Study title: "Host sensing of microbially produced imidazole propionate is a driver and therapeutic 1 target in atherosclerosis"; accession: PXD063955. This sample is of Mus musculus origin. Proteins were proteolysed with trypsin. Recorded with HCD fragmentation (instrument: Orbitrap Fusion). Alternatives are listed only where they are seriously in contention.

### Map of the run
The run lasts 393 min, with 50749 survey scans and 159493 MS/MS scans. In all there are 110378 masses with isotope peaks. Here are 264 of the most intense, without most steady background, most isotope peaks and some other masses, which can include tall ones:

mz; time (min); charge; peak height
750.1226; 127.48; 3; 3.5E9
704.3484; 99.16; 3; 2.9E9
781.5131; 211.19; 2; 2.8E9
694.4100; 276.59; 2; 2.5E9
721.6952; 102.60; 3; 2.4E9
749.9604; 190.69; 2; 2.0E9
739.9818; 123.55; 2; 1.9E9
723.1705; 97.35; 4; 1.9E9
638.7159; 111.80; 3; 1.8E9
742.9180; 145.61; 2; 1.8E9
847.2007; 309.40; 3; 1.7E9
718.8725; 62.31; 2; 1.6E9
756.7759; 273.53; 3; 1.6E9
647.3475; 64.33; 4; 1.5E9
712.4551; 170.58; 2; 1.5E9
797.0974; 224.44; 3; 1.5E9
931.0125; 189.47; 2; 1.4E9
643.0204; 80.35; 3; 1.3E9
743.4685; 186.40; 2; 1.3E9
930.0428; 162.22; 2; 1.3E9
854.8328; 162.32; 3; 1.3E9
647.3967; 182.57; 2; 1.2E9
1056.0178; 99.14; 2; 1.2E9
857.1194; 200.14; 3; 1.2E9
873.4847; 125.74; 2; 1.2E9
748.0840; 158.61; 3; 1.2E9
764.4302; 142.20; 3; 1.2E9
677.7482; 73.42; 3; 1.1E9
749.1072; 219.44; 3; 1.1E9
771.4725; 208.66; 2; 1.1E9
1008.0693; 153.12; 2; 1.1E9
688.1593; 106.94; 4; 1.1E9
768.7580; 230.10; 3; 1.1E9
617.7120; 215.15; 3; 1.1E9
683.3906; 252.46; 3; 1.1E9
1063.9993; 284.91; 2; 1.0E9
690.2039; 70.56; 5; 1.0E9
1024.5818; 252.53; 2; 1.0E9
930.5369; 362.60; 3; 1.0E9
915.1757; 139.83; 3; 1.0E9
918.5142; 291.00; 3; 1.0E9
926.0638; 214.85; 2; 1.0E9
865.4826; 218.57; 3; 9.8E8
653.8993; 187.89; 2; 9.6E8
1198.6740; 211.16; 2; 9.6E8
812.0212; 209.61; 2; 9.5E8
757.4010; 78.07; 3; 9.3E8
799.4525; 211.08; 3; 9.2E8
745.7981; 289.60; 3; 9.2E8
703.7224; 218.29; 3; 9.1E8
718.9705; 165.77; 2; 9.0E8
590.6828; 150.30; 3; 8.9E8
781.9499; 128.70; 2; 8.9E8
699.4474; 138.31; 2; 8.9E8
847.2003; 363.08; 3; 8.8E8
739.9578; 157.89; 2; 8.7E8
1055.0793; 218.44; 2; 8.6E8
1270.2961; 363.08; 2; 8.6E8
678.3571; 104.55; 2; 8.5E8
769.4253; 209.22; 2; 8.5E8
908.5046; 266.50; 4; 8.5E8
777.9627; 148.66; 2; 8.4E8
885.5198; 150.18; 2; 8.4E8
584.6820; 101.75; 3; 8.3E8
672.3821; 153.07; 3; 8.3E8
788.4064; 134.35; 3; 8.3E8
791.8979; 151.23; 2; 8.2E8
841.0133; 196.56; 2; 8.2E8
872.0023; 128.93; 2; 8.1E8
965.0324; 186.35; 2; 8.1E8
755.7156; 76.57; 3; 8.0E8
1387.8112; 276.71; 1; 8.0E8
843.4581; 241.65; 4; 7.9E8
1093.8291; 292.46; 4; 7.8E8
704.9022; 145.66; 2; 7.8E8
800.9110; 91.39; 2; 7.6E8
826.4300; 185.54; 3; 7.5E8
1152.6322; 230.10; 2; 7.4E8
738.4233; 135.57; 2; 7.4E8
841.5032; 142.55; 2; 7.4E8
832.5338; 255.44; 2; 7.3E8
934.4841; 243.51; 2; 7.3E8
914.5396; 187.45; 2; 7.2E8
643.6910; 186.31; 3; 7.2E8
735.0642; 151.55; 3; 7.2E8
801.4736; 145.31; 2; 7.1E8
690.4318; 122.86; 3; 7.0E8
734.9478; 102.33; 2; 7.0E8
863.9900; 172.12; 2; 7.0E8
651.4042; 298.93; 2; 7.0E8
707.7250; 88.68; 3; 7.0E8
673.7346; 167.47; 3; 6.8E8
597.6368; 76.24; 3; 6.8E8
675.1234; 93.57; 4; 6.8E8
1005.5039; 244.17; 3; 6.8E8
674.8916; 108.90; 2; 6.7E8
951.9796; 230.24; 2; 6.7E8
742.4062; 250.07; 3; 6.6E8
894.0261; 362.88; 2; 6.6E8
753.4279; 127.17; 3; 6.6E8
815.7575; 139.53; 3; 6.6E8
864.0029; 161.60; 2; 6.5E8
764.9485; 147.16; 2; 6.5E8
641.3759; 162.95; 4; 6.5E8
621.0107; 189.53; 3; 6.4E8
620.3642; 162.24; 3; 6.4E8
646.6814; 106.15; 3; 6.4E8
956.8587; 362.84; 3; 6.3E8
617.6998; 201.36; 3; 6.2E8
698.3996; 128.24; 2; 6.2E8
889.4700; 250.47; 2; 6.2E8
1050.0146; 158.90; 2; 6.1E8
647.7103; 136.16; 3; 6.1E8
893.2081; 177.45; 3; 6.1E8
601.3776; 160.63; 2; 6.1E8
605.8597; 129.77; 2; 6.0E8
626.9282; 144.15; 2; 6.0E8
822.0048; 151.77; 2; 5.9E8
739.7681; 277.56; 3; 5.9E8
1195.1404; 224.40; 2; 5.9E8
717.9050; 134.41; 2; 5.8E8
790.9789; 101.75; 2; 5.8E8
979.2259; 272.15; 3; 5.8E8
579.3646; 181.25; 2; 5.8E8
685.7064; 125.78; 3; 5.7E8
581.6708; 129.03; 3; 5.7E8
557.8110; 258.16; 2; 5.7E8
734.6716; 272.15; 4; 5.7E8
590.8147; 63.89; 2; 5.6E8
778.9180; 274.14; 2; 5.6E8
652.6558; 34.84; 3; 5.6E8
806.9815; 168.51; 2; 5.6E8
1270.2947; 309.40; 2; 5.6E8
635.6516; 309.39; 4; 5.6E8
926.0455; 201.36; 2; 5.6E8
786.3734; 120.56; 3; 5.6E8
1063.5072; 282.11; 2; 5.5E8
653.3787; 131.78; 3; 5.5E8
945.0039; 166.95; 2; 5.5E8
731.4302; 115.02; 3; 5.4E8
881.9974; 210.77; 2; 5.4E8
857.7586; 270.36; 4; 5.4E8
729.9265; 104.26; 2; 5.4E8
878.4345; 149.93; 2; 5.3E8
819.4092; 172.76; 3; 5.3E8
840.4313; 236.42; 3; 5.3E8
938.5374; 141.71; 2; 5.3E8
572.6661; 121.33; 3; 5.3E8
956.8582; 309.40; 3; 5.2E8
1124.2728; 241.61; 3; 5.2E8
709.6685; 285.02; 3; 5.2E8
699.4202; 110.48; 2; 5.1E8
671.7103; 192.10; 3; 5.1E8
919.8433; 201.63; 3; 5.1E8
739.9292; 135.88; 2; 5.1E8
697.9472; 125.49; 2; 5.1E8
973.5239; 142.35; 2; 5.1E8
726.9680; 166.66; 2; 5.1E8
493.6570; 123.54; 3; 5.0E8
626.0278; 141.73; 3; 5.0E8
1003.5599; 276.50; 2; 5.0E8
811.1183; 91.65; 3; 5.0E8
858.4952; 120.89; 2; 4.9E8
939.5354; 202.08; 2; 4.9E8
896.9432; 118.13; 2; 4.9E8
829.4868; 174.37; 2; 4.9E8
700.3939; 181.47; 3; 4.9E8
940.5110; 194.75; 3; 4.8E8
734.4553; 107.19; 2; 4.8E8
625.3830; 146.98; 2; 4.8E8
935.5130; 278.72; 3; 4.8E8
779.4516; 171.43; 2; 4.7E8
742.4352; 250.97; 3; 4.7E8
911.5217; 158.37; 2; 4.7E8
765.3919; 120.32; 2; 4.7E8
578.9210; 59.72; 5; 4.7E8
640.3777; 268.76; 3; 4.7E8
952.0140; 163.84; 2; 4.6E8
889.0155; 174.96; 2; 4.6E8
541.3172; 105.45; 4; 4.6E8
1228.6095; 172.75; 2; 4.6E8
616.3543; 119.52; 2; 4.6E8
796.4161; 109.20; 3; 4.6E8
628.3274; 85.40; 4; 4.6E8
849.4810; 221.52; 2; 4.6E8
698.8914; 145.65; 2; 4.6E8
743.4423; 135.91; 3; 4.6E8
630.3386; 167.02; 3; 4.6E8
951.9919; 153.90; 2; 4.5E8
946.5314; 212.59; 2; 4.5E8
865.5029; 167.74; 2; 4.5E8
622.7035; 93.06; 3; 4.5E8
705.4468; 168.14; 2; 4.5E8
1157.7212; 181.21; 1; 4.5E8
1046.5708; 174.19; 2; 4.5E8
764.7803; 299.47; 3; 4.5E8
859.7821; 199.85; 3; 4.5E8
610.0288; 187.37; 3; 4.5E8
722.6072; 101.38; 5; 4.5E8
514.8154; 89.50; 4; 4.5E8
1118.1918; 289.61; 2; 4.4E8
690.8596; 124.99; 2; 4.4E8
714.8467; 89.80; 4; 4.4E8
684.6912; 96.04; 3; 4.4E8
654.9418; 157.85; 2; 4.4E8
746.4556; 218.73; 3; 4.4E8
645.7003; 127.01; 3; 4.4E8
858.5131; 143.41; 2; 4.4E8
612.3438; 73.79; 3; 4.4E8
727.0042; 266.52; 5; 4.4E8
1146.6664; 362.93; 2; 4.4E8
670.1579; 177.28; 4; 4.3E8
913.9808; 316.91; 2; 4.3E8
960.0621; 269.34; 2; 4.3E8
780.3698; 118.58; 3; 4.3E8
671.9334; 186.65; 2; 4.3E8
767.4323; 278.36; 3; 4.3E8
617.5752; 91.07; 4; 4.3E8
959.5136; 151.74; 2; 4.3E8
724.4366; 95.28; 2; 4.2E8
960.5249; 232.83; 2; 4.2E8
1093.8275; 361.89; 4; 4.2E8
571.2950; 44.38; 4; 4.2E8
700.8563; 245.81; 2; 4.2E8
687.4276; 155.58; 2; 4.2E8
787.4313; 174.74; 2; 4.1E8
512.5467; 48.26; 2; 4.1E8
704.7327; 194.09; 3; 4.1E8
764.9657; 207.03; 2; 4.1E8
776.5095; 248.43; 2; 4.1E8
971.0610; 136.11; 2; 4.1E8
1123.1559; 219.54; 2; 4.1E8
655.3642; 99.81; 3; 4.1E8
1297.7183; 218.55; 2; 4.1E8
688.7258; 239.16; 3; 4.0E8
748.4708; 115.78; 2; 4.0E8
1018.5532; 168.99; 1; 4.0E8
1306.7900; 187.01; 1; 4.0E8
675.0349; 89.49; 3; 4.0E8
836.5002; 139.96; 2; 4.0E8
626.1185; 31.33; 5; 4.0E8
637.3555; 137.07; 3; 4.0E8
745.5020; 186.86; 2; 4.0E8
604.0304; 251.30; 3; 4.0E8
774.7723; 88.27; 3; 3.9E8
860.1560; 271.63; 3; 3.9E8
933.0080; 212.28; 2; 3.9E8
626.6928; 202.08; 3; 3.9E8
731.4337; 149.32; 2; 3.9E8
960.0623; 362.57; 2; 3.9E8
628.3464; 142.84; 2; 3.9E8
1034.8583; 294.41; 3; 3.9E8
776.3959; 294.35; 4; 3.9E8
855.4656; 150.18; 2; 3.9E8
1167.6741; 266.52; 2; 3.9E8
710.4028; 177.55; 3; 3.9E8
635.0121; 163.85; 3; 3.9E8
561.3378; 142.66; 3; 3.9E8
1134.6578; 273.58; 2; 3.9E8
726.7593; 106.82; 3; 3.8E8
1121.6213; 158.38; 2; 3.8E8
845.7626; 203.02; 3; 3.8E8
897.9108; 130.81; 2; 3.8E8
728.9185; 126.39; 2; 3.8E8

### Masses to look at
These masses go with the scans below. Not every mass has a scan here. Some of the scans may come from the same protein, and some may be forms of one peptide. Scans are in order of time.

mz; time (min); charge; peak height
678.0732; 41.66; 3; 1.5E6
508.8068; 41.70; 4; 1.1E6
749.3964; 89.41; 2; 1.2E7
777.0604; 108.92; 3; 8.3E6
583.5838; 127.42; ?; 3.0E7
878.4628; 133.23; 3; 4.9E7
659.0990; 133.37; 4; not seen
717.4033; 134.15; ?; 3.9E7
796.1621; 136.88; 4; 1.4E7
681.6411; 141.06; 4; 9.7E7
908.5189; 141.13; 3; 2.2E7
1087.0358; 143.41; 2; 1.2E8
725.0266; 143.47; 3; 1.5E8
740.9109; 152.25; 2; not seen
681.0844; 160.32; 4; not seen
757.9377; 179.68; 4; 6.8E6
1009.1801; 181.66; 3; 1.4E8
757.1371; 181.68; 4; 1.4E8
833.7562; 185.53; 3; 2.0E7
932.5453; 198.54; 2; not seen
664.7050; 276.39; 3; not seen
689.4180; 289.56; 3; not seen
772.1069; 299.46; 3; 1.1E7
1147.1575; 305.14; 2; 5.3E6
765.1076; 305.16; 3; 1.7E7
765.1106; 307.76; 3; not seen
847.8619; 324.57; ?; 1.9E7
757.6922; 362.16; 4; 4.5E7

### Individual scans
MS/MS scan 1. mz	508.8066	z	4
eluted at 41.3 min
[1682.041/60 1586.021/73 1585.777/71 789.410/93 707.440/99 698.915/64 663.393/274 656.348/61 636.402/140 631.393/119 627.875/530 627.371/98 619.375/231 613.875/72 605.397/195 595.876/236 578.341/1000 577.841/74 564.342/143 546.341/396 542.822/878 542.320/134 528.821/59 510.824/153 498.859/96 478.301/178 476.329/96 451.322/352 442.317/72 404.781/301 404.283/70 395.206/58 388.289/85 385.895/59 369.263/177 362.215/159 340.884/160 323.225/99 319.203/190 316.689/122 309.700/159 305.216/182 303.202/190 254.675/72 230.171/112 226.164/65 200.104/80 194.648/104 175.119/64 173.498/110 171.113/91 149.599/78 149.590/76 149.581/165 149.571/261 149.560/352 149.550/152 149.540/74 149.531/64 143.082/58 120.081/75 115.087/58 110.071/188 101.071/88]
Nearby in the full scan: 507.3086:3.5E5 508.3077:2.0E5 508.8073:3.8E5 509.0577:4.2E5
Leading candidate: [+304.2071]-K[+304.2071]AM[+15.9949]EAVAAQGK[+304.2071]
Reliability: 0.99
Other possibilities: none
Identified fragments:
- imm Q, 101.071
- int(AA-CO), 115.087
- int(AA), 143.082
- int(AV), 171.113
- int(AQ), 200.104
- y1 2+, 226.164
- y2 2+, 254.675
- cleaved tag, 305.216
- b1 2+, 369.263
- b2 2+, 404.781
- y1, 451.322
- b3 2+, 478.301
- b4 2+, 542.822
- b5 2+, 578.341
- y3-NH3, 619.375
- b6 2+, 627.875
- y3, 636.402
- b7 2+, 663.393
- b8 2+, 698.915
- y4, 707.440

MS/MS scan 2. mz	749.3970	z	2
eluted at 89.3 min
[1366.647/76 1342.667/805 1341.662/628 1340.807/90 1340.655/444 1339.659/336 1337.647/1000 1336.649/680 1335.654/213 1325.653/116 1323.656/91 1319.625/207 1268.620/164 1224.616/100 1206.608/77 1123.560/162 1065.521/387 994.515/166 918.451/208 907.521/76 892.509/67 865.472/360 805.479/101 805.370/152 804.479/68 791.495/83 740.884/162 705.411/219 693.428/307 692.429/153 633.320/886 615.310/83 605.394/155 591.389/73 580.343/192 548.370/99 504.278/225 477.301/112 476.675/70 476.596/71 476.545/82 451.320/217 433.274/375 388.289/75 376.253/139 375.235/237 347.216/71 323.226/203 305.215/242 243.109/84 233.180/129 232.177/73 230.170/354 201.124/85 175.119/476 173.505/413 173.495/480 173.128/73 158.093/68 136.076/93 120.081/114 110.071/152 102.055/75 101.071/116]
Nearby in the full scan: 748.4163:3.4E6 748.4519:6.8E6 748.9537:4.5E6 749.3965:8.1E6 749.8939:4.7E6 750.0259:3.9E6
Leading candidate: [+304.2071]-QFLGDEETVR
Reliability: 0.99
Other possibilities: none
Identified fragments:
- imm Q, 101.071
- imm E, 102.055
- imm F, 120.081
- y1-NH3, 158.093
- y1, 175.119
- cleaved tag, 305.215
- y3, 375.235
- b1, 433.274
- y4, 504.278
- b2, 580.343
- y5-H2O, 615.310
- y5, 633.320
- b3, 693.428
- precursor-NH3 2+, 740.884
- y7, 805.370
- b5, 865.472
- y8, 918.451
- b6, 994.515
- y9, 1065.521
- b7, 1123.560
- b8, 1224.616

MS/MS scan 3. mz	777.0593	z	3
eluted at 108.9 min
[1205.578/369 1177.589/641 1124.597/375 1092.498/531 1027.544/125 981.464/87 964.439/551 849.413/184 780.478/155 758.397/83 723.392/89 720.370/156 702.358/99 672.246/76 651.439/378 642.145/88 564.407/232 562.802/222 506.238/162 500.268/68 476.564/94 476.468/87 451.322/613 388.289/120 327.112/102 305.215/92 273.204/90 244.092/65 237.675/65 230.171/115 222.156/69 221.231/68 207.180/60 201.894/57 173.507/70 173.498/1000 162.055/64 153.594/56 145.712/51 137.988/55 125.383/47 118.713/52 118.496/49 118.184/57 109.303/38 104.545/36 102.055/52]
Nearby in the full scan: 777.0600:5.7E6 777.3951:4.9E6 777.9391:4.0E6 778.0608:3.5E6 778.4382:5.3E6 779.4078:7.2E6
Leading candidate: RYADLTEDQLPSC[+57.0215]ESLK[+304.2071]
Reliability: 0.99
Other possibilities: none
Identified fragments:
- imm E, 102.055
- int(DQ), 244.092
- cleaved tag, 305.215
- y1, 451.322
- b4, 506.238
- y7 2+, 562.802
- y2, 564.407
- y3, 651.439
- b6-H2O, 702.358
- b6, 720.370
- y4, 780.478
- b7, 849.413
- b8, 964.439
- y6, 1027.544
- b9, 1092.498
- y7, 1124.597
- a10, 1177.589
- b10, 1205.578

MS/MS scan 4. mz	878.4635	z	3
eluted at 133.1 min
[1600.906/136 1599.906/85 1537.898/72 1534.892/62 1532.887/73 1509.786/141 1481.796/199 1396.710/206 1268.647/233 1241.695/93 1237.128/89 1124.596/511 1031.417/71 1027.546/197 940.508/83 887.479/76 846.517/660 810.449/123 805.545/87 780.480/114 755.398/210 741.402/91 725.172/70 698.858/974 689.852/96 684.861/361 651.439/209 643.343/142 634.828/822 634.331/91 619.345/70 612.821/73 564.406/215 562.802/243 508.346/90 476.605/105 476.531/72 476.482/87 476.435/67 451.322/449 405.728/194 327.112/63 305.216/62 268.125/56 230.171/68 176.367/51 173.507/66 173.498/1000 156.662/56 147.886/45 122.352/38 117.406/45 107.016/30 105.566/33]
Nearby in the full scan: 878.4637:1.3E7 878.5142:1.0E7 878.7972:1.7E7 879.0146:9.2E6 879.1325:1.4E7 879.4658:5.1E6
Compared with scan 3, the neutral mass is about 304.21 Da heavier. The peaks in common include scan 3's y1, y2, y3, y4, y6, y7 and y7 2+. Shifted by that mass: scan 3's b4 to 810.449, b8 to 1268.647, b9 to 1396.710, b10 to 1509.786.
Leading candidate: [+304.2071]-RYADLTEDQLPSC[+57.0215]ESLK[+304.2071]
Reliability: 0.99
Other possibilities: none
Identified fragments:
- cleaved tag, 305.216
- b4 2+, 405.728
- y1, 451.322
- y7 2+, 562.802
- y2, 564.406
- y8 2+, 619.345
- b8 2+, 634.828
- y3, 651.439
- b9-H2O 2+, 689.852
- b9 2+, 698.858
- b10 2+, 755.398
- y4, 780.480
- b4, 810.449
- y5, 940.508
- y6, 1027.546
- y7, 1124.596
- b8, 1268.647
- b9, 1396.710
- a10, 1481.796
- b10, 1509.786

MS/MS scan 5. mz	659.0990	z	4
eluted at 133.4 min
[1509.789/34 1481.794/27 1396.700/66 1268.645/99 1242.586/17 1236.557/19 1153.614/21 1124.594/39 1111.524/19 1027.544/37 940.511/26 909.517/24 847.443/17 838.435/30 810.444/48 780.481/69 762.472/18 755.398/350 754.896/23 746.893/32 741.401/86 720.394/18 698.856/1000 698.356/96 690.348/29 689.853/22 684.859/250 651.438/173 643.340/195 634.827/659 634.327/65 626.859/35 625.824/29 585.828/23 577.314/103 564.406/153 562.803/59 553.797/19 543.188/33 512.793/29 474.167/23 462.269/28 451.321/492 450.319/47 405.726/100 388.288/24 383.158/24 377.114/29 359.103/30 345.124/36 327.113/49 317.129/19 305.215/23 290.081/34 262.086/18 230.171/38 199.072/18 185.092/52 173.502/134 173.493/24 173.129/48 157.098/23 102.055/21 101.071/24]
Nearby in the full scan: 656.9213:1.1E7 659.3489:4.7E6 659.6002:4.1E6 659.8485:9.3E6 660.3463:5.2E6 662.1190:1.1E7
Same neutral mass as scan 4, at another charge and at about the same time. The peaks in common include scan 4's y1, y2, y3, y4, y5, y6, y7 and y7 2+.
Leading candidate: [+304.2071]-RYADLTEDQLPSC[+57.0215]ESLK[+304.2071]
Reliability: 0.99
Other possibilities: none
Identified fragments:
- imm Q, 101.071
- imm E, 102.055
- int(PS-CO), 157.098
- int(PS), 185.092
- int(C[+57.0215]E-CO), 262.086
- int(C[+57.0215]E), 290.081
- cleaved tag, 305.215
- int(PSC[+57.0215]-H2O), 327.113
- int(PSC[+57.0215]), 345.124
- int(SC[+57.0215]E-H2O), 359.103
- int(SC[+57.0215]E), 377.114
- b4 2+, 405.726
- y1, 451.321
- b5 2+, 462.269
- int(PSC[+57.0215]E), 474.167
- b6 2+, 512.793
- y7-H2O 2+, 553.797
- y7 2+, 562.803
- y2, 564.406
- b7 2+, 577.314
- b8-H2O 2+, 625.824
- b8 2+, 634.827
- y3, 651.438
- b9-H2O 2+, 689.853
- b9-NH3 2+, 690.348
- b9 2+, 698.856
- b10-NH3 2+, 746.893
- b10 2+, 755.398
- y4-H2O, 762.472
- y4, 780.481
- b4, 810.444
- b12-H2O 2+, 838.435
- b12 2+, 847.443
- y5, 940.511
- y6, 1027.544
- y7, 1124.594
- b7, 1153.614
- b8, 1268.645
- b9, 1396.700
- a10, 1481.794
- b10, 1509.789

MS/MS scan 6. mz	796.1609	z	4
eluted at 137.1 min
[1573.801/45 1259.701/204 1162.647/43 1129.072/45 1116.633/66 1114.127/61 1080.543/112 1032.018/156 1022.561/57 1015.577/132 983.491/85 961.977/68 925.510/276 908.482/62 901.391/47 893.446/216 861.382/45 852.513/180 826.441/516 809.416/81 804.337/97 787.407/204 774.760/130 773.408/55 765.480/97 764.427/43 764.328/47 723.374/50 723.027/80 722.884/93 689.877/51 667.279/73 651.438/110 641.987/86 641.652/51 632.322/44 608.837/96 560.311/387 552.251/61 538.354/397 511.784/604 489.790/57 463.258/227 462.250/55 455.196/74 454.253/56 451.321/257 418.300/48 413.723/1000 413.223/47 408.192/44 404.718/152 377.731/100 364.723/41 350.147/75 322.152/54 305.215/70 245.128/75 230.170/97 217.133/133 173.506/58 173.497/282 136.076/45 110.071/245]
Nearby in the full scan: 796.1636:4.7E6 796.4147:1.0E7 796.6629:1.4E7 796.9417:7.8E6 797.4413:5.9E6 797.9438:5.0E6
Leading candidate: [+304.2071]-RSYDVPPPPMEPDHPFYSNISK[+304.2071]
Reliability: 0.99
Other possibilities: none
Identified fragments:
- imm H, 110.071
- imm Y, 136.076
- int(PF-CO), 217.133
- int(PF), 245.128
- cleaved tag, 305.215
- int(PDH), 350.147
- b4-H2O 2+, 404.718
- int(PFY), 408.192
- b4 2+, 413.723
- y1, 451.321
- b5-H2O 2+, 454.253
- int(PPME), 455.196
- b5 2+, 463.258
- b6 2+, 511.784
- y2, 538.354
- int(PPPME), 552.251
- b7 2+, 560.311
- b8 2+, 608.837
- b14 3+, 641.652
- b14 3+ isotope, 641.987
- y3, 651.438
- int(PPMEPD), 667.279
- y9-H2O 2+, 689.877
- b10 2+, 722.884
- b16 3+, 723.027
- y4, 765.480
- b11 2+, 787.407
- b4-NH3, 809.416
- b4, 826.441
- y5, 852.513
- b13 2+, 893.446
- b5-NH3, 908.482
- b5, 925.510
- b14 2+, 961.977
- y14 2+, 983.491
- y6, 1015.577
- b6, 1022.561
- y15 2+, 1032.018
- y16 2+, 1080.543
- y17 2+, 1129.072
- y7, 1162.647
- y8, 1259.701
- b11, 1573.801

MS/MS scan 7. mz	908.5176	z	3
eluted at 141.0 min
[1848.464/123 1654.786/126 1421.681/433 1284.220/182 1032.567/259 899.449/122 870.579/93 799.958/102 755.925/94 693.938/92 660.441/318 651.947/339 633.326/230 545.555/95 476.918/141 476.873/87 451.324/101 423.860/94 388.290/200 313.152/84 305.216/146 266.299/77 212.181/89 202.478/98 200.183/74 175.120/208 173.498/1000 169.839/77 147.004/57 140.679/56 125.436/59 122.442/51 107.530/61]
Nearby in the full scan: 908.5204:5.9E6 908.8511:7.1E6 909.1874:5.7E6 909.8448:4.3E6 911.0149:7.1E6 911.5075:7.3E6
Leading candidate: NLK[+304.2071]PIK[+304.2071]PMQFLGDEETVR
Reliability: 0.90
Other possibilities: none
Identified fragments:
- y1, 175.120
- cleaved tag, 305.216
- y5, 633.326
- b6 2+, 651.947
- b3, 660.441
- b5, 870.579
- y15 2+, 1032.567
- y12, 1421.681

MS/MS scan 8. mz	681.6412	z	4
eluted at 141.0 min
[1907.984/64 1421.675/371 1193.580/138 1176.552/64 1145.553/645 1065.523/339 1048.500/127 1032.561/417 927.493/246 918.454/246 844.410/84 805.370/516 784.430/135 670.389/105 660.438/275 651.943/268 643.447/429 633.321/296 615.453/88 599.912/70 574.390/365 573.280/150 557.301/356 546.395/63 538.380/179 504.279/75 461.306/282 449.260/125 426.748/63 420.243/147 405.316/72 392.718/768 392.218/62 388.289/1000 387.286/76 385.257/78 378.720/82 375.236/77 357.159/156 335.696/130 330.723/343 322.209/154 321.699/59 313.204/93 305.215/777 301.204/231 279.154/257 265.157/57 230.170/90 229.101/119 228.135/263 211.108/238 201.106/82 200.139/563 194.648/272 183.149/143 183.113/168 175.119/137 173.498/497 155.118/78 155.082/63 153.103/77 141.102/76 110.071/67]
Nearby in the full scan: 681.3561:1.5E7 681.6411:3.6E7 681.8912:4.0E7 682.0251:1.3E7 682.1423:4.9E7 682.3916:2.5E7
The same neutral mass as scan 7, at another charge and at about the same time. Shared peaks include scan 7's b3, b6 2+, y1, y5, y12 and y15 2+.
Leading candidate: NLK[+304.2071]PIK[+304.2071]PMQFLGDEETVR
Reliability: 0.99
Other possibilities: none
Identified fragments:
- y1, 175.119
- a2, 200.139
- b2-NH3, 211.108
- b2, 228.135
- cleaved tag, 305.215
- b3-NH3 2+, 322.209
- b3 2+, 330.723
- int(PMQ), 357.159
- y3, 375.236
- y4, 504.279
- y5, 633.321
- int(LK[+304.2071]P), 643.447
- b6 2+, 651.943
- b3, 660.438
- y7, 805.370
- y8, 918.454
- y13 2+, 927.493
- y15 2+, 1032.561
- y9-NH3, 1048.500
- y9, 1065.523
- y10-NH3, 1176.552
- y10, 1193.580
- y12, 1421.675

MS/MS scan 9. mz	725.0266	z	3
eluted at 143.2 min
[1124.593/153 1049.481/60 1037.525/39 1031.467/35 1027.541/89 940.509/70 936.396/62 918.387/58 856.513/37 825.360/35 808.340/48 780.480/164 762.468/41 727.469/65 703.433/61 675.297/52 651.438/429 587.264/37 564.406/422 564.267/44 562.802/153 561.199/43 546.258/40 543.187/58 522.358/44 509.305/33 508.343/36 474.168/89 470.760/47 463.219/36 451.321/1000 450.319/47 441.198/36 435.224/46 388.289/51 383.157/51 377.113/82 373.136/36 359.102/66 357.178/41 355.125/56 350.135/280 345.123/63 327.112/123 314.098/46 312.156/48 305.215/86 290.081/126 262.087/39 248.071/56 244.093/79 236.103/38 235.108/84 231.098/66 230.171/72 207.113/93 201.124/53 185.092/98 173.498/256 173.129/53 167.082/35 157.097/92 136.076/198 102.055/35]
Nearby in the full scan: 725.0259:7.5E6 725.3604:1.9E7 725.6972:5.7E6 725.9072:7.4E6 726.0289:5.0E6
Against scan 3, this peptide measures about 156.10 Da lighter. Recurring here: that scan's y1, y2, y3, y4, y6, y7 and y7 2+. Shifted by that mass: that scan's b4 to 350.135 (b3 here), b6 to 564.267 (b5 here), b8 to 808.340 (b7 here), b9 to 936.396 (b8 here), b10 to 1049.481 (b9 here).
Leading candidate: YADLTEDQLPSC[+57.0215]ESLK[+304.2071]
Reliability: 0.99
Other possibilities: none
Identified fragments:
- imm E, 102.055
- imm Y, 136.076
- int(PS-CO), 157.097
- int(PS-H2O), 167.082
- int(SL-CO), 173.129
- int(PS), 185.092
- int(SL), 201.124
- a2, 207.113
- int(TE), 231.098
- b2, 235.108
- int(DQ), 244.093
- int(SC[+57.0215]), 248.071
- int(C[+57.0215]E-CO), 262.087
- int(C[+57.0215]E), 290.081
- cleaved tag, 305.215
- int(PSC[+57.0215]-H2O), 327.112
- int(PSC[+57.0215]), 345.123
- b3, 350.135
- int(EDQ-H2O), 355.125
- int(DQL), 357.178
- int(SC[+57.0215]E-H2O), 359.102
- int(EDQ), 373.136
- int(SC[+57.0215]E), 377.113
- a4, 435.224
- y1, 451.321
- b4, 463.219
- y5 2+, 470.760
- int(PSC[+57.0215]E), 474.168
- b5-H2O, 546.258
- int(PSC[+57.0215]ES), 561.199
- y7 2+, 562.802
- b5, 564.267
- y2, 564.406
- y3, 651.438
- b6-H2O, 675.297
- y4-H2O, 762.468
- y4, 780.480
- b7, 808.340
- b8-H2O, 918.387
- b8, 936.396
- y5, 940.509
- y6, 1027.541
- b9-H2O, 1031.467
- b9, 1049.481
- y7, 1124.593

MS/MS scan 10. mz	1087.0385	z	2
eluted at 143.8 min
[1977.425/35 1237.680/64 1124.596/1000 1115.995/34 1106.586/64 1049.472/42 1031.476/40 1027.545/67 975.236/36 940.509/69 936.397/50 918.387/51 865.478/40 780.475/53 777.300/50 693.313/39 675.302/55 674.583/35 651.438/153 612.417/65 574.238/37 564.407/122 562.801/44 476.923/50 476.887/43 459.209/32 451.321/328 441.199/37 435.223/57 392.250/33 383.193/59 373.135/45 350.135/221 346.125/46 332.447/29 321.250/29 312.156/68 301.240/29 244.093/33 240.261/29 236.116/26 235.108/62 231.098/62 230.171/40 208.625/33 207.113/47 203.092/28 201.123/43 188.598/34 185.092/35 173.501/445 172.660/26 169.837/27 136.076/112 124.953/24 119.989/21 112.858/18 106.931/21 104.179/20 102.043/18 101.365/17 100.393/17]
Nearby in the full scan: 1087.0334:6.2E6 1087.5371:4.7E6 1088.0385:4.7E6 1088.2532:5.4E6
The same neutral mass as scan 9, in a different charge state. The peaks in common include scan 9's b9, y1, y2, y3, y4, y5, y6 and y7.
Leading candidate: YADLTEDQLPSC[+57.0215]ESLK[+304.2071]
Reliability: 0.99
Other possibilities: none
Identified fragments:
- imm Y, 136.076
- int(PS), 185.092
- int(SL), 201.123
- a2, 207.113
- int(TE), 231.098
- b2, 235.108
- int(DQ), 244.093
- int(TED), 346.125
- b3, 350.135
- int(EDQ), 373.135
- y1, 451.321
- int(DLTE), 459.209
- y2, 564.407
- y3, 651.438
- b6-H2O, 675.302
- b6, 693.313
- y4, 780.475
- b8-H2O, 918.387
- b8, 936.397
- y5, 940.509
- y6, 1027.545
- b9-H2O, 1031.476
- b9, 1049.472
- y7-H2O, 1106.586
- y7, 1124.596
- y8, 1237.680

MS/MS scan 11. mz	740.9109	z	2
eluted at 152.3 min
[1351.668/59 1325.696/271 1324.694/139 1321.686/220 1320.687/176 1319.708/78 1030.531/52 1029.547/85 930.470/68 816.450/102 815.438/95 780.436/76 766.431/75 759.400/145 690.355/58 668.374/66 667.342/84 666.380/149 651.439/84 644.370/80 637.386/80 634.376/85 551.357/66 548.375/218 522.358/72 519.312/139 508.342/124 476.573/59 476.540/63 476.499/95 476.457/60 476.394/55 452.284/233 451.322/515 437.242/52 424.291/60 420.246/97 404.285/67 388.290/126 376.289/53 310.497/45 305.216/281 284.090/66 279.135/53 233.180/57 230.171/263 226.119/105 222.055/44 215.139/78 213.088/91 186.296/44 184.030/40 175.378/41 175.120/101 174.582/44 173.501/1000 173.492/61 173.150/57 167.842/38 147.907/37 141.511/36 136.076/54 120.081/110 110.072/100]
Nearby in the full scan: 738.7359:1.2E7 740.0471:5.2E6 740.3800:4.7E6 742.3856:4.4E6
Leading candidate: [+304.2071]-FVDFC[+57.0215]GK[+304.2071]
Reliability: 0.99
Other possibilities: none
Identified fragments:
- imm F, 120.081
- cleaved tag, 305.216
- a1, 424.291
- y1, 451.322
- b1, 452.284
- y2, 508.342
- b2, 551.357
- b3, 666.380
- y3, 668.374
- y4, 815.438
- y5, 930.470
- y6, 1029.547

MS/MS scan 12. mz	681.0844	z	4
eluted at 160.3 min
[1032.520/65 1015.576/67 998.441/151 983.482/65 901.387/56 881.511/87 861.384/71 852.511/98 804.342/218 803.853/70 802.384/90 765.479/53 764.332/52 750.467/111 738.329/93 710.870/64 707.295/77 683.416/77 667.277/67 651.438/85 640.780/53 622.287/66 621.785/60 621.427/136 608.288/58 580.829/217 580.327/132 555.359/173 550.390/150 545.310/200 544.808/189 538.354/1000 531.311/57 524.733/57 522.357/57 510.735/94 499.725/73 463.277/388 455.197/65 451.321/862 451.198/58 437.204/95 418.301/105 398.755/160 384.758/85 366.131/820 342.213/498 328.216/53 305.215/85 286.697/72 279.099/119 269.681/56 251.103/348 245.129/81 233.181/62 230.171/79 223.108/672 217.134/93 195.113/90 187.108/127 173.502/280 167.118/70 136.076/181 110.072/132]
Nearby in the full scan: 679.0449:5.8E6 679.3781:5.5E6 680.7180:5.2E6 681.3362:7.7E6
Against scan 6, this peptide measures about 460.31 Da lighter. Recurring here: scan 6's y1, y2, y3, y4, y5, y6 and y14 2+. Moved by the same mass: that scan's b4 to 366.131 (b3 here).
Leading candidate: SYDVPPPPMEPDHPFYSNISK[+304.2071]
Reliability: 0.90
Other possibilities: none
Identified fragments:
- imm H, 110.072
- imm Y, 136.076
- int(PP-CO), 167.118
- int(PP), 195.113
- int(PF-CO), 217.134
- a2, 223.108
- int(PF), 245.129
- b2, 251.103
- y2 2+, 269.681
- int(YD), 279.099
- cleaved tag, 305.215
- b3, 366.131
- y1, 451.321
- int(PPME), 455.197
- y2, 538.354
- y3, 651.438
- int(PPMEPD), 667.277
- y4, 765.479
- y5, 852.511
- y14 2+, 983.482
- y6, 1015.576

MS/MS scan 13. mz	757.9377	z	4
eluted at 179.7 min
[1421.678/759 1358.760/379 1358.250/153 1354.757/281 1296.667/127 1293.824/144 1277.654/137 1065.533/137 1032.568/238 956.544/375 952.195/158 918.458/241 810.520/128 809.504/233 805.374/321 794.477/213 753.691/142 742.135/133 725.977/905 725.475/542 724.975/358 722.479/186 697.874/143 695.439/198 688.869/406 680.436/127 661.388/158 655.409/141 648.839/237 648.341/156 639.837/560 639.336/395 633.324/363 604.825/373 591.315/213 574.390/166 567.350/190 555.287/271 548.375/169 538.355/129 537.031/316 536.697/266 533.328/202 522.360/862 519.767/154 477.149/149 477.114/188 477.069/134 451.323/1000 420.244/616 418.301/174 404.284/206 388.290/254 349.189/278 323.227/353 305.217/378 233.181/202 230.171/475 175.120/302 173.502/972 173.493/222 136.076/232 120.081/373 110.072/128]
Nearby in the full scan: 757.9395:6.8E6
Relative to scan 8, the neutral mass is about 305.19 Da heavier. Recurring here: scan 8's y1, y5, y7, y8, y9, y12 and y15 2+. Shifted by that mass: that scan's b2 to 533.328.
Leading candidate: [+304.2071]-N[+0.9840]LK[+304.2071]PIK[+304.2071]PMQFLGDEETVR
Reliability: 0.99
Other possibilities: none
Identified fragments:
- imm F, 120.081
- y1, 175.120
- cleaved tag, 305.217
- b1, 420.244
- b2, 533.328
- b6 3+, 536.697
- b6 3+ isotope, 537.031
- y5, 633.324
- b9 3+, 655.409
- b11 3+, 742.135
- precursor-NH3 4+, 753.691
- y7, 805.374
- y8, 918.458
- y15 2+, 1032.568
- y9, 1065.533
- y12, 1421.678

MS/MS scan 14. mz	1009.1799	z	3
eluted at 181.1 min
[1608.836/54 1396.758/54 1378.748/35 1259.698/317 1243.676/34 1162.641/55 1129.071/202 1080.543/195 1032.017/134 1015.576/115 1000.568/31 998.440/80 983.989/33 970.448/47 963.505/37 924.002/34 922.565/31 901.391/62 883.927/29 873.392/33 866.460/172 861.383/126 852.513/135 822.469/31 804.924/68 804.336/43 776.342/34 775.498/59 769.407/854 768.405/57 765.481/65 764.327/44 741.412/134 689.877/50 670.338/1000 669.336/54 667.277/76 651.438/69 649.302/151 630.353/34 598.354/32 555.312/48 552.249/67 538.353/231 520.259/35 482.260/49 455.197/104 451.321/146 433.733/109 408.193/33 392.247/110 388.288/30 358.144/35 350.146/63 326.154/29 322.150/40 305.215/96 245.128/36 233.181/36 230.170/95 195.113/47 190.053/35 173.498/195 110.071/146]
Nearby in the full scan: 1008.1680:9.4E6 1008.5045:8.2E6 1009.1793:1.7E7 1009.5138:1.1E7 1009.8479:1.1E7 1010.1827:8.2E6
Relative to scan 12, this peptide measures about 304.21 Da heavier. The peaks in common include scan 12's y1, y2, y3, y4, y5 and y6. Shifted by that mass: scan 12's b2 to 555.312, b3 to 670.338.
Leading candidate: [+304.2071]-SYDVPPPPMEPDHPFYSNISK[+304.2071]
Reliability: 0.99
Other possibilities: none
Identified fragments:
- imm H, 110.071
- int(PP), 195.113
- int(PF), 245.128
- cleaved tag, 305.215
- int(PPM), 326.154
- int(PDH), 350.146
- int(PME), 358.144
- b1, 392.247
- int(PFY), 408.193
- y1, 451.321
- int(PPME), 455.197
- int(PPPPM), 520.259
- y2, 538.353
- int(PPPME), 552.249
- b2, 555.312
- y8 2+, 630.353
- int(PPPPME), 649.302
- y3, 651.438
- int(PPMEPD), 667.277
- b3, 670.338
- y9-H2O 2+, 689.877
- a4, 741.412
- y4, 765.481
- b4, 769.407
- y11 2+, 804.924
- y5, 852.513
- b5, 866.460
- b13 2+, 883.927
- b6, 963.505
- y6, 1015.576
- y15 2+, 1032.017
- y16 2+, 1080.543
- y17 2+, 1129.071
- y7, 1162.641
- y8, 1259.698
- y9-H2O, 1378.748
- y9, 1396.758
- y11, 1608.836

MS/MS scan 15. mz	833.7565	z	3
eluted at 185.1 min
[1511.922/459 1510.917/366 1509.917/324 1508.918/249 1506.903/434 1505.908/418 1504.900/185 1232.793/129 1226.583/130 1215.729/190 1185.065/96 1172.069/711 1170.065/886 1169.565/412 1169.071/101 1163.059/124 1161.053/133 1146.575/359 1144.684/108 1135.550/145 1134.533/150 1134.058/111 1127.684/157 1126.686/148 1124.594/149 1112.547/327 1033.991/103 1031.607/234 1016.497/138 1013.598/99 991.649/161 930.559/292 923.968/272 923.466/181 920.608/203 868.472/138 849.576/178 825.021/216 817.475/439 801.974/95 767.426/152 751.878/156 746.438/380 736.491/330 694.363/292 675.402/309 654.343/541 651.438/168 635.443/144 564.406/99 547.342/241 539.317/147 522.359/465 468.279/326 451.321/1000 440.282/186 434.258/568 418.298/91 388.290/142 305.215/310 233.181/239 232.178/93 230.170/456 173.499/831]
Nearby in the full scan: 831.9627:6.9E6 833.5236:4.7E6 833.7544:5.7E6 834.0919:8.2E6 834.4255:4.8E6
Compared with scan 10, this peptide measures about 326.19 Da heavier. Recurring here: that scan's y1, y2, y3 and y7.
Leading candidate: [+304.2071]-YADLTEDQLPSC[+57.0215]ESLK[+304.2071] + a sodium ion in place of a proton (+21.982 Da) (site open)
Reliability: 0.90
Other possibilities: none
Identified fragments:
- cleaved tag, 305.215
- a1, 440.282
- y1, 451.321
- b1, 468.279
- b2, 539.317
- y2, 564.406
- y3, 651.438
- b3, 654.343
- y10 2+, 751.878
- b4, 767.426
- b5, 868.472
- y13 2+, 923.466
- y13 2+ isotope, 923.968
- y15 2+, 1016.497
- y7, 1124.594
- b7, 1134.533

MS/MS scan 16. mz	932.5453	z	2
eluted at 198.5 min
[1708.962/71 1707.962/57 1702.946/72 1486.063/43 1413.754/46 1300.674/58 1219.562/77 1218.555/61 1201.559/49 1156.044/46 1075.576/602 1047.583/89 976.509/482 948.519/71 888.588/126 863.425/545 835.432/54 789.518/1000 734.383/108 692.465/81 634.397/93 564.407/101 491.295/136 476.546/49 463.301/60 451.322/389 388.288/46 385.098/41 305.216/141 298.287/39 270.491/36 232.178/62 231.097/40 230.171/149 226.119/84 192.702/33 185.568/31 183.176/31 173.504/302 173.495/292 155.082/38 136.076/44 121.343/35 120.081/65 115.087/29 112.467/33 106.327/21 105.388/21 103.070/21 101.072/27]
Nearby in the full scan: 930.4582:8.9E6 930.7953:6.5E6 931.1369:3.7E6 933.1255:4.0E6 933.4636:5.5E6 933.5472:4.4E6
Leading candidate: [+304.2071]-WNEEIVPQIK[+304.2071]
Reliability: 0.99
Other possibilities: none
Identified fragments:
- imm Q, 101.072
- int(PQ), 226.119
- cleaved tag, 305.216
- y1, 451.322
- a1, 463.301
- b1, 491.295
- y2, 564.407
- y3, 692.465
- b3, 734.383
- y4, 789.518
- a4, 835.432
- b4, 863.425
- y5, 888.588
- a5, 948.519
- b5, 976.509
- a6, 1047.583
- b6, 1075.576

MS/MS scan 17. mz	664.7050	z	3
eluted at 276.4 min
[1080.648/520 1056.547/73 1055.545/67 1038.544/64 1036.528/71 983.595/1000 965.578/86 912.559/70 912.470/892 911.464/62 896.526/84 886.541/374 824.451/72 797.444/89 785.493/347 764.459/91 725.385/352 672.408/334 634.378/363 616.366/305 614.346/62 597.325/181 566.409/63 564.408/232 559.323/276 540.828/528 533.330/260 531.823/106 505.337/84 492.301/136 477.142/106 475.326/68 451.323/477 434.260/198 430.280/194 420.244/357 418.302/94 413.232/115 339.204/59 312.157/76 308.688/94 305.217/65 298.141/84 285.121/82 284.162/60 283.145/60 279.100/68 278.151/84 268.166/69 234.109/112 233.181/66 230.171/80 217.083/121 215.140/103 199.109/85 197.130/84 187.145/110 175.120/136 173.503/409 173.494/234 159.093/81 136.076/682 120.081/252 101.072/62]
Leading candidate: [+304.2071]-DLTYDPPTLLELAAR
Reliability: 0.99
Other possibilities: none
Identified fragments:
- imm Y, 136.076
- y1, 175.120
- int(LT-CO), 187.145
- int(LT-H2O), 197.130
- int(PT), 199.109
- int(LT), 215.140
- int(YD), 279.100
- cleaved tag, 305.217
- b1, 420.244
- y4, 430.280
- y9 2+, 492.301
- a2, 505.337
- y10-H2O 2+, 531.823
- b2, 533.330
- y10 2+, 540.828
- y5, 559.323
- b3-H2O, 616.366
- b3, 634.378
- y6, 672.408
- y7, 785.493
- b4, 797.444
- y8, 886.541
- b5, 912.470
- y9-H2O, 965.578
- y9, 983.595
- y10, 1080.648

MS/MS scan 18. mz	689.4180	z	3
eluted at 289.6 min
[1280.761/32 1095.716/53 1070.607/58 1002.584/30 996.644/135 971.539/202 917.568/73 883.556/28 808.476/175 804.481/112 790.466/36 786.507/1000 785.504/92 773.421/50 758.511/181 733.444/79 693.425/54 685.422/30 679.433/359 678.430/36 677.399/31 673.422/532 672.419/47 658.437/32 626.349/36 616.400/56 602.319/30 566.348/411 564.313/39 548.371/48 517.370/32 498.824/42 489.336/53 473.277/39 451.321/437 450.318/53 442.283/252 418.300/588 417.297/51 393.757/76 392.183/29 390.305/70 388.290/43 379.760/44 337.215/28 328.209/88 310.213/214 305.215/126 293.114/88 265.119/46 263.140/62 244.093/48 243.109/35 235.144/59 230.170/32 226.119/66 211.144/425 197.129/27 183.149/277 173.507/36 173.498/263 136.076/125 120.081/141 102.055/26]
Leading candidate: [+304.2071]-LPTGIPIVYELDK[+304.2071]
Reliability: 0.99
Other possibilities: none
Identified fragments:
- imm E, 102.055
- imm Y, 136.076
- int(IP-CO), 183.149
- int(IP), 211.144
- int(VY-CO), 235.144
- int(VY), 263.140
- int(YE-CO), 265.119
- int(YE), 293.114
- cleaved tag, 305.215
- int(PIV), 310.213
- a1, 390.305
- int(VYE), 392.183
- b1, 418.300
- y1, 451.321
- int(PIVY), 473.277
- y2, 566.348
- int(PIVYE), 602.319
- b3, 616.400
- b4, 673.422
- y3, 679.433
- a5, 758.511
- b5, 786.507
- y4-H2O, 790.466
- y4, 808.476
- b6, 883.556
- y5, 971.539
- b7, 996.644
- y6, 1070.607
- b8, 1095.716

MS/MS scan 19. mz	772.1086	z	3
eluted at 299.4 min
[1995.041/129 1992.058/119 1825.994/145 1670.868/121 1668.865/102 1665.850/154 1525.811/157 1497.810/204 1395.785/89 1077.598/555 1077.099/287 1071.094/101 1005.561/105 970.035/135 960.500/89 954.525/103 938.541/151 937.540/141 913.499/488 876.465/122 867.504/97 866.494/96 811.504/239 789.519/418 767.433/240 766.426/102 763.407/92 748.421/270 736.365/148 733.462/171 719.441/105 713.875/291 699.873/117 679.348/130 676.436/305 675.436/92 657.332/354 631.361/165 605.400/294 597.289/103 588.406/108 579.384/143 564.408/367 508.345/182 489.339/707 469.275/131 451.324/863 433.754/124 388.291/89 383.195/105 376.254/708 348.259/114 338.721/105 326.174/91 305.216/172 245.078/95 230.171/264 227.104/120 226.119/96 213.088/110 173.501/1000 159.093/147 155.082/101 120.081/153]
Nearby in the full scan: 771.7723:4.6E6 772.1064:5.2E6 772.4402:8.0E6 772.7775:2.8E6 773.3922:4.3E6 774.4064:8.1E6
Compared with scan 16, this peptide measures about 450.23 Da heavier. Recurring here: scan 16's y1, y2 and y4. Moved by the same mass: that scan's b6 to 1525.811 (b10 here).
Leading candidate: [+304.2071]-ALPFWNEEIVPQIK[+304.2071] with a sodium ion in place of a proton (+21.982 Da) (unlocalised)
Reliability: 0.90
Other possibilities: none
Identified fragments:
- imm F, 120.081
- imm W, 159.093
- cleaved tag, 305.216
- a1, 348.259
- b1, 376.254
- y1, 451.324
- b2, 489.339
- y2, 564.408
- y3-NH3, 675.436
- b4, 733.462
- y4, 789.519
- y12 2+, 913.499
- y13 2+, 970.035
- y9, 1395.785
- a10, 1497.810
- b10, 1525.811
- y12, 1825.994

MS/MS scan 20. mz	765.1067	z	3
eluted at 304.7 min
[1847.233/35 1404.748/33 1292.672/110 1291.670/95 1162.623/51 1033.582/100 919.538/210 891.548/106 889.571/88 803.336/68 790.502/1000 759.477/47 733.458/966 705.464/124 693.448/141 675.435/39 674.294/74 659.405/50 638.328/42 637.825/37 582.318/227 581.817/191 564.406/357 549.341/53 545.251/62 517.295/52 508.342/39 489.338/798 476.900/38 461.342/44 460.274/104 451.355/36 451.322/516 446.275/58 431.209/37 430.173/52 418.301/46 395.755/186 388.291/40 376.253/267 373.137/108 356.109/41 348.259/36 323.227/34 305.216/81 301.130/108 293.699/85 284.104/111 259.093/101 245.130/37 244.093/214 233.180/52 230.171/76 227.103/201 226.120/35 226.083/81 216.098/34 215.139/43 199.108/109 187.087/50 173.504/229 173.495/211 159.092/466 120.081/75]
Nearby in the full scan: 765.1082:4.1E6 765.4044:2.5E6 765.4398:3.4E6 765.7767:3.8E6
Compared with scan 19, the neutral mass is about 21.01 Da lighter. Shared peaks include that scan's b1, b2, b4, y1 and y2.
Leading candidate: [+304.2071]-ALPFWNEEIVPQ[+0.9840]IK[+304.2071]
Reliability: 0.99
Other possibilities: none
Identified fragments:
- imm F, 120.081
- imm W, 159.092
- int(PQ[+0.9840]-CO), 199.108
- int(NE-CO), 216.098
- int(NE-H2O), 226.083
- int(PQ[+0.9840]), 227.103
- int(NE), 244.093
- int(PF), 245.130
- int(EE), 259.093
- int(WN), 301.130
- cleaved tag, 305.216
- a1, 348.259
- int(NEE), 373.137
- b1, 376.253
- y4 2+, 395.755
- int(WNE), 430.173
- int(PFW), 431.209
- y1, 451.322
- a2, 461.342
- b2, 489.338
- int(PFWN), 545.251
- y2, 564.406
- int(PFWNE), 674.294
- y3-H2O, 675.435
- y3, 693.448
- a4, 705.464
- b4, 733.458
- y4, 790.502
- int(PFWNEE), 803.336
- y5, 889.571
- a5, 891.548
- b5, 919.538
- b6, 1033.582
- b7, 1162.623
- b8, 1291.670
- b8 isotope, 1292.672
- b9, 1404.748

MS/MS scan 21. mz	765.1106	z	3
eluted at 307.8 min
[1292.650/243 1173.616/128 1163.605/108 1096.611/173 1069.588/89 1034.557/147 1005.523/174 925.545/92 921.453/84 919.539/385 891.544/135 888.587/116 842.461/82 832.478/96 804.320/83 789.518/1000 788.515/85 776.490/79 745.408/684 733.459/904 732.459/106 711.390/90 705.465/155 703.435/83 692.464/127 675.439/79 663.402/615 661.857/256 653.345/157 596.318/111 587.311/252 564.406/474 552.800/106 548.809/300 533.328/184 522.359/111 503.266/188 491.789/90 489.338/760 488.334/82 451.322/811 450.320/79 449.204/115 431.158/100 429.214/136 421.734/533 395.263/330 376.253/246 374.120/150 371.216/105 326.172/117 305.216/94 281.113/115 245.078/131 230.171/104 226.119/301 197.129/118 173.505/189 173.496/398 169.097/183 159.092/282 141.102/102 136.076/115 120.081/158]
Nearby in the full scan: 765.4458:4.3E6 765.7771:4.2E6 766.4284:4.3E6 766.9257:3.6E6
The same precursor as scan 20, but 3 min later. A modification may sit on another residue here, which would move the fragments between the two sites. Shared peaks include scan 20's b1, b2, b4, b5, y1 and y2.
Leading candidate: [+304.2071]-ALPFWN[+0.9840]EEIVPQIK[+304.2071]
Reliability: 0.99
Other possibilities: none
Identified fragments:
- imm F, 120.081
- imm W, 159.092
- int(VP), 197.129
- int(PQ), 226.119
- int(N[+0.9840]E), 245.078
- cleaved tag, 305.216
- int(N[+0.9840]EE), 374.120
- b1, 376.253
- y4 2+, 395.263
- int(WN[+0.9840]E), 431.158
- y1, 451.322
- b2, 489.338
- y2, 564.406
- y3-NH3, 675.439
- y3, 692.464
- a4, 705.465
- b4, 733.459
- y4, 789.518
- int(PFWN[+0.9840]EE), 804.320
- y5, 888.587
- a5, 891.544
- b5, 919.539
- b6, 1034.557
- b7, 1163.605
- b8, 1292.650

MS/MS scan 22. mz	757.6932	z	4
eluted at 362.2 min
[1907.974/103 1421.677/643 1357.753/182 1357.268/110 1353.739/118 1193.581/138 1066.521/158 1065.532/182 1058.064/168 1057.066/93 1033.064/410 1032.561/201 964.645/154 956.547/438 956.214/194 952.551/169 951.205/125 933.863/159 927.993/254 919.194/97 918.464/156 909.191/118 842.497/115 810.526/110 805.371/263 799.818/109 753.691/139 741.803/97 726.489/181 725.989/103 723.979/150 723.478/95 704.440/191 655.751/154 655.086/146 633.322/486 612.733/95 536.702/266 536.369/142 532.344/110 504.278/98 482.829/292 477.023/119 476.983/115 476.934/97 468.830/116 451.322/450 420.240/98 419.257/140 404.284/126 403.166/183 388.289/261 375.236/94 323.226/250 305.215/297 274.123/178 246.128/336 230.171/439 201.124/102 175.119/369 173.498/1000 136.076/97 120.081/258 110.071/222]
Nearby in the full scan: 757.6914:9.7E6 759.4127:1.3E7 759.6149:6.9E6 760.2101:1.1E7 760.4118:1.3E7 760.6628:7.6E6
Against scan 8, the neutral mass is about 304.21 Da heavier. Recurring here: that scan's y4, y5, y7, y8, y9, y10, y12 and y15 2+. Moved by the same mass, divided by the ion's charge: scan 8's b2 to 532.344, b3 to 964.645, b3 2+ to 482.829.
Leading candidate: [+304.2071]-NLK[+304.2071]PIK[+304.2071]PMQFLGDEETVR
Reliability: 0.99
Other possibilities: none
Identified fragments:
- imm F, 120.081
- y1, 175.119
- cleaved tag, 305.215
- y3, 375.236
- b1, 419.257
- b3 2+, 482.829
- y4, 504.278
- b2, 532.344
- b6 3+, 536.369
- b6 3+ isotope, 536.702
- y5, 633.322
- b9 3+, 655.086
- b11 3+, 741.803
- y7, 805.371
- y8, 918.464
- b3, 964.645
- y15 2+, 1032.561
- y15 2+ isotope, 1033.064
- y9, 1065.532
- y10, 1193.581
- y12, 1421.677

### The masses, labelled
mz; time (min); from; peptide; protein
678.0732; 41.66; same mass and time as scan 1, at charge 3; [+304.2071]-K[+304.2071]AM[+15.9949]EAVAAQGK[+304.2071]; Pgam1 (or a close relative)
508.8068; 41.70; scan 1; [+304.2071]-K[+304.2071]AM[+15.9949]EAVAAQGK[+304.2071]; Pgam1 (or a close relative)
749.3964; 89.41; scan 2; [+304.2071]-QFLGDEETVR; Pgam1
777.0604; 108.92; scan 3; RYADLTEDQLPSC[+57.0215]ESLK[+304.2071]; Pgam1
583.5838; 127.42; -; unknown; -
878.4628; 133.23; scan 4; [+304.2071]-RYADLTEDQLPSC[+57.0215]ESLK[+304.2071]; Pgam1
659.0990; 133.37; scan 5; [+304.2071]-RYADLTEDQLPSC[+57.0215]ESLK[+304.2071]; Pgam1
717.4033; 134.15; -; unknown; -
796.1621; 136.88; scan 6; [+304.2071]-RSYDVPPPPMEPDHPFYSNISK[+304.2071]; Pgam1
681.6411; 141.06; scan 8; NLK[+304.2071]PIK[+304.2071]PMQFLGDEETVR; Pgam1
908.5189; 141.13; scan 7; NLK[+304.2071]PIK[+304.2071]PMQFLGDEETVR; Pgam1
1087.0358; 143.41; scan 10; YADLTEDQLPSC[+57.0215]ESLK[+304.2071]; Pgam1
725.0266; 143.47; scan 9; YADLTEDQLPSC[+57.0215]ESLK[+304.2071]; Pgam1
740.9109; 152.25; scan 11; [+304.2071]-FVDFC[+57.0215]GK[+304.2071]; Lrrc58
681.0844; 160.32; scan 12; SYDVPPPPMEPDHPFYSNISK[+304.2071]; Pgam1
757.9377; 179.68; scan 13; [+304.2071]-N[+0.9840]LK[+304.2071]PIK[+304.2071]PMQFLGDEETVR; Pgam1
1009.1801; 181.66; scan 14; [+304.2071]-SYDVPPPPMEPDHPFYSNISK[+304.2071]; Pgam1
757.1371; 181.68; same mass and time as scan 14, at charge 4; [+304.2071]-SYDVPPPPMEPDHPFYSNISK[+304.2071]; Pgam1
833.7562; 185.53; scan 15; [+304.2071]-YADLTEDQLPSC[+57.0215]ESLK[+304.2071] plus a sodium ion in place of a proton (+21.982 Da), site not determined; Pgam1
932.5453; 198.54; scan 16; [+304.2071]-WNEEIVPQIK[+304.2071]; Pgam1
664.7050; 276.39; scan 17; [+304.2071]-DLTYDPPTLLELAAR; Lrrc58
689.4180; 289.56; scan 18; [+304.2071]-LPTGIPIVYELDK[+304.2071]; Pgam1
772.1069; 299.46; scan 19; [+304.2071]-ALPFWNEEIVPQIK[+304.2071] plus a sodium ion in place of a proton (+21.982 Da), site not determined; Pgam1
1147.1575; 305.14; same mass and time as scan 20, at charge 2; [+304.2071]-ALPFWNEEIVPQ[+0.9840]IK[+304.2071]; Pgam1
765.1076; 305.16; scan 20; [+304.2071]-ALPFWNEEIVPQ[+0.9840]IK[+304.2071]; Pgam1
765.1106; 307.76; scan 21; [+304.2071]-ALPFWN[+0.9840]EEIVPQIK[+304.2071]; Pgam1
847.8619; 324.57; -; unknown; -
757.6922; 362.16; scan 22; [+304.2071]-NLK[+304.2071]PIK[+304.2071]PMQFLGDEETVR; Pgam1

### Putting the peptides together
- Scans 1, 2, 3, 4, 5, 6, 7, 8, 9, 10, 12, 13, 14, 15, 16, 18, 19, 20, 21 and 22: 10 peptides of Phosphoglycerate mutase 1 (Pgam1, Q9DBJ1). These scans cover residues 117-138, 141-157, 163-176 and 210-251 of its 254 residues. 1 of the peptides could also come from a close relative.
- Scans 11 and 17: 2 peptides of Leucine-rich repeat-containing protein 58 (Lrrc58, Q3UGP9). These scans cover residues 249-263 and 310-316 of its 366 residues.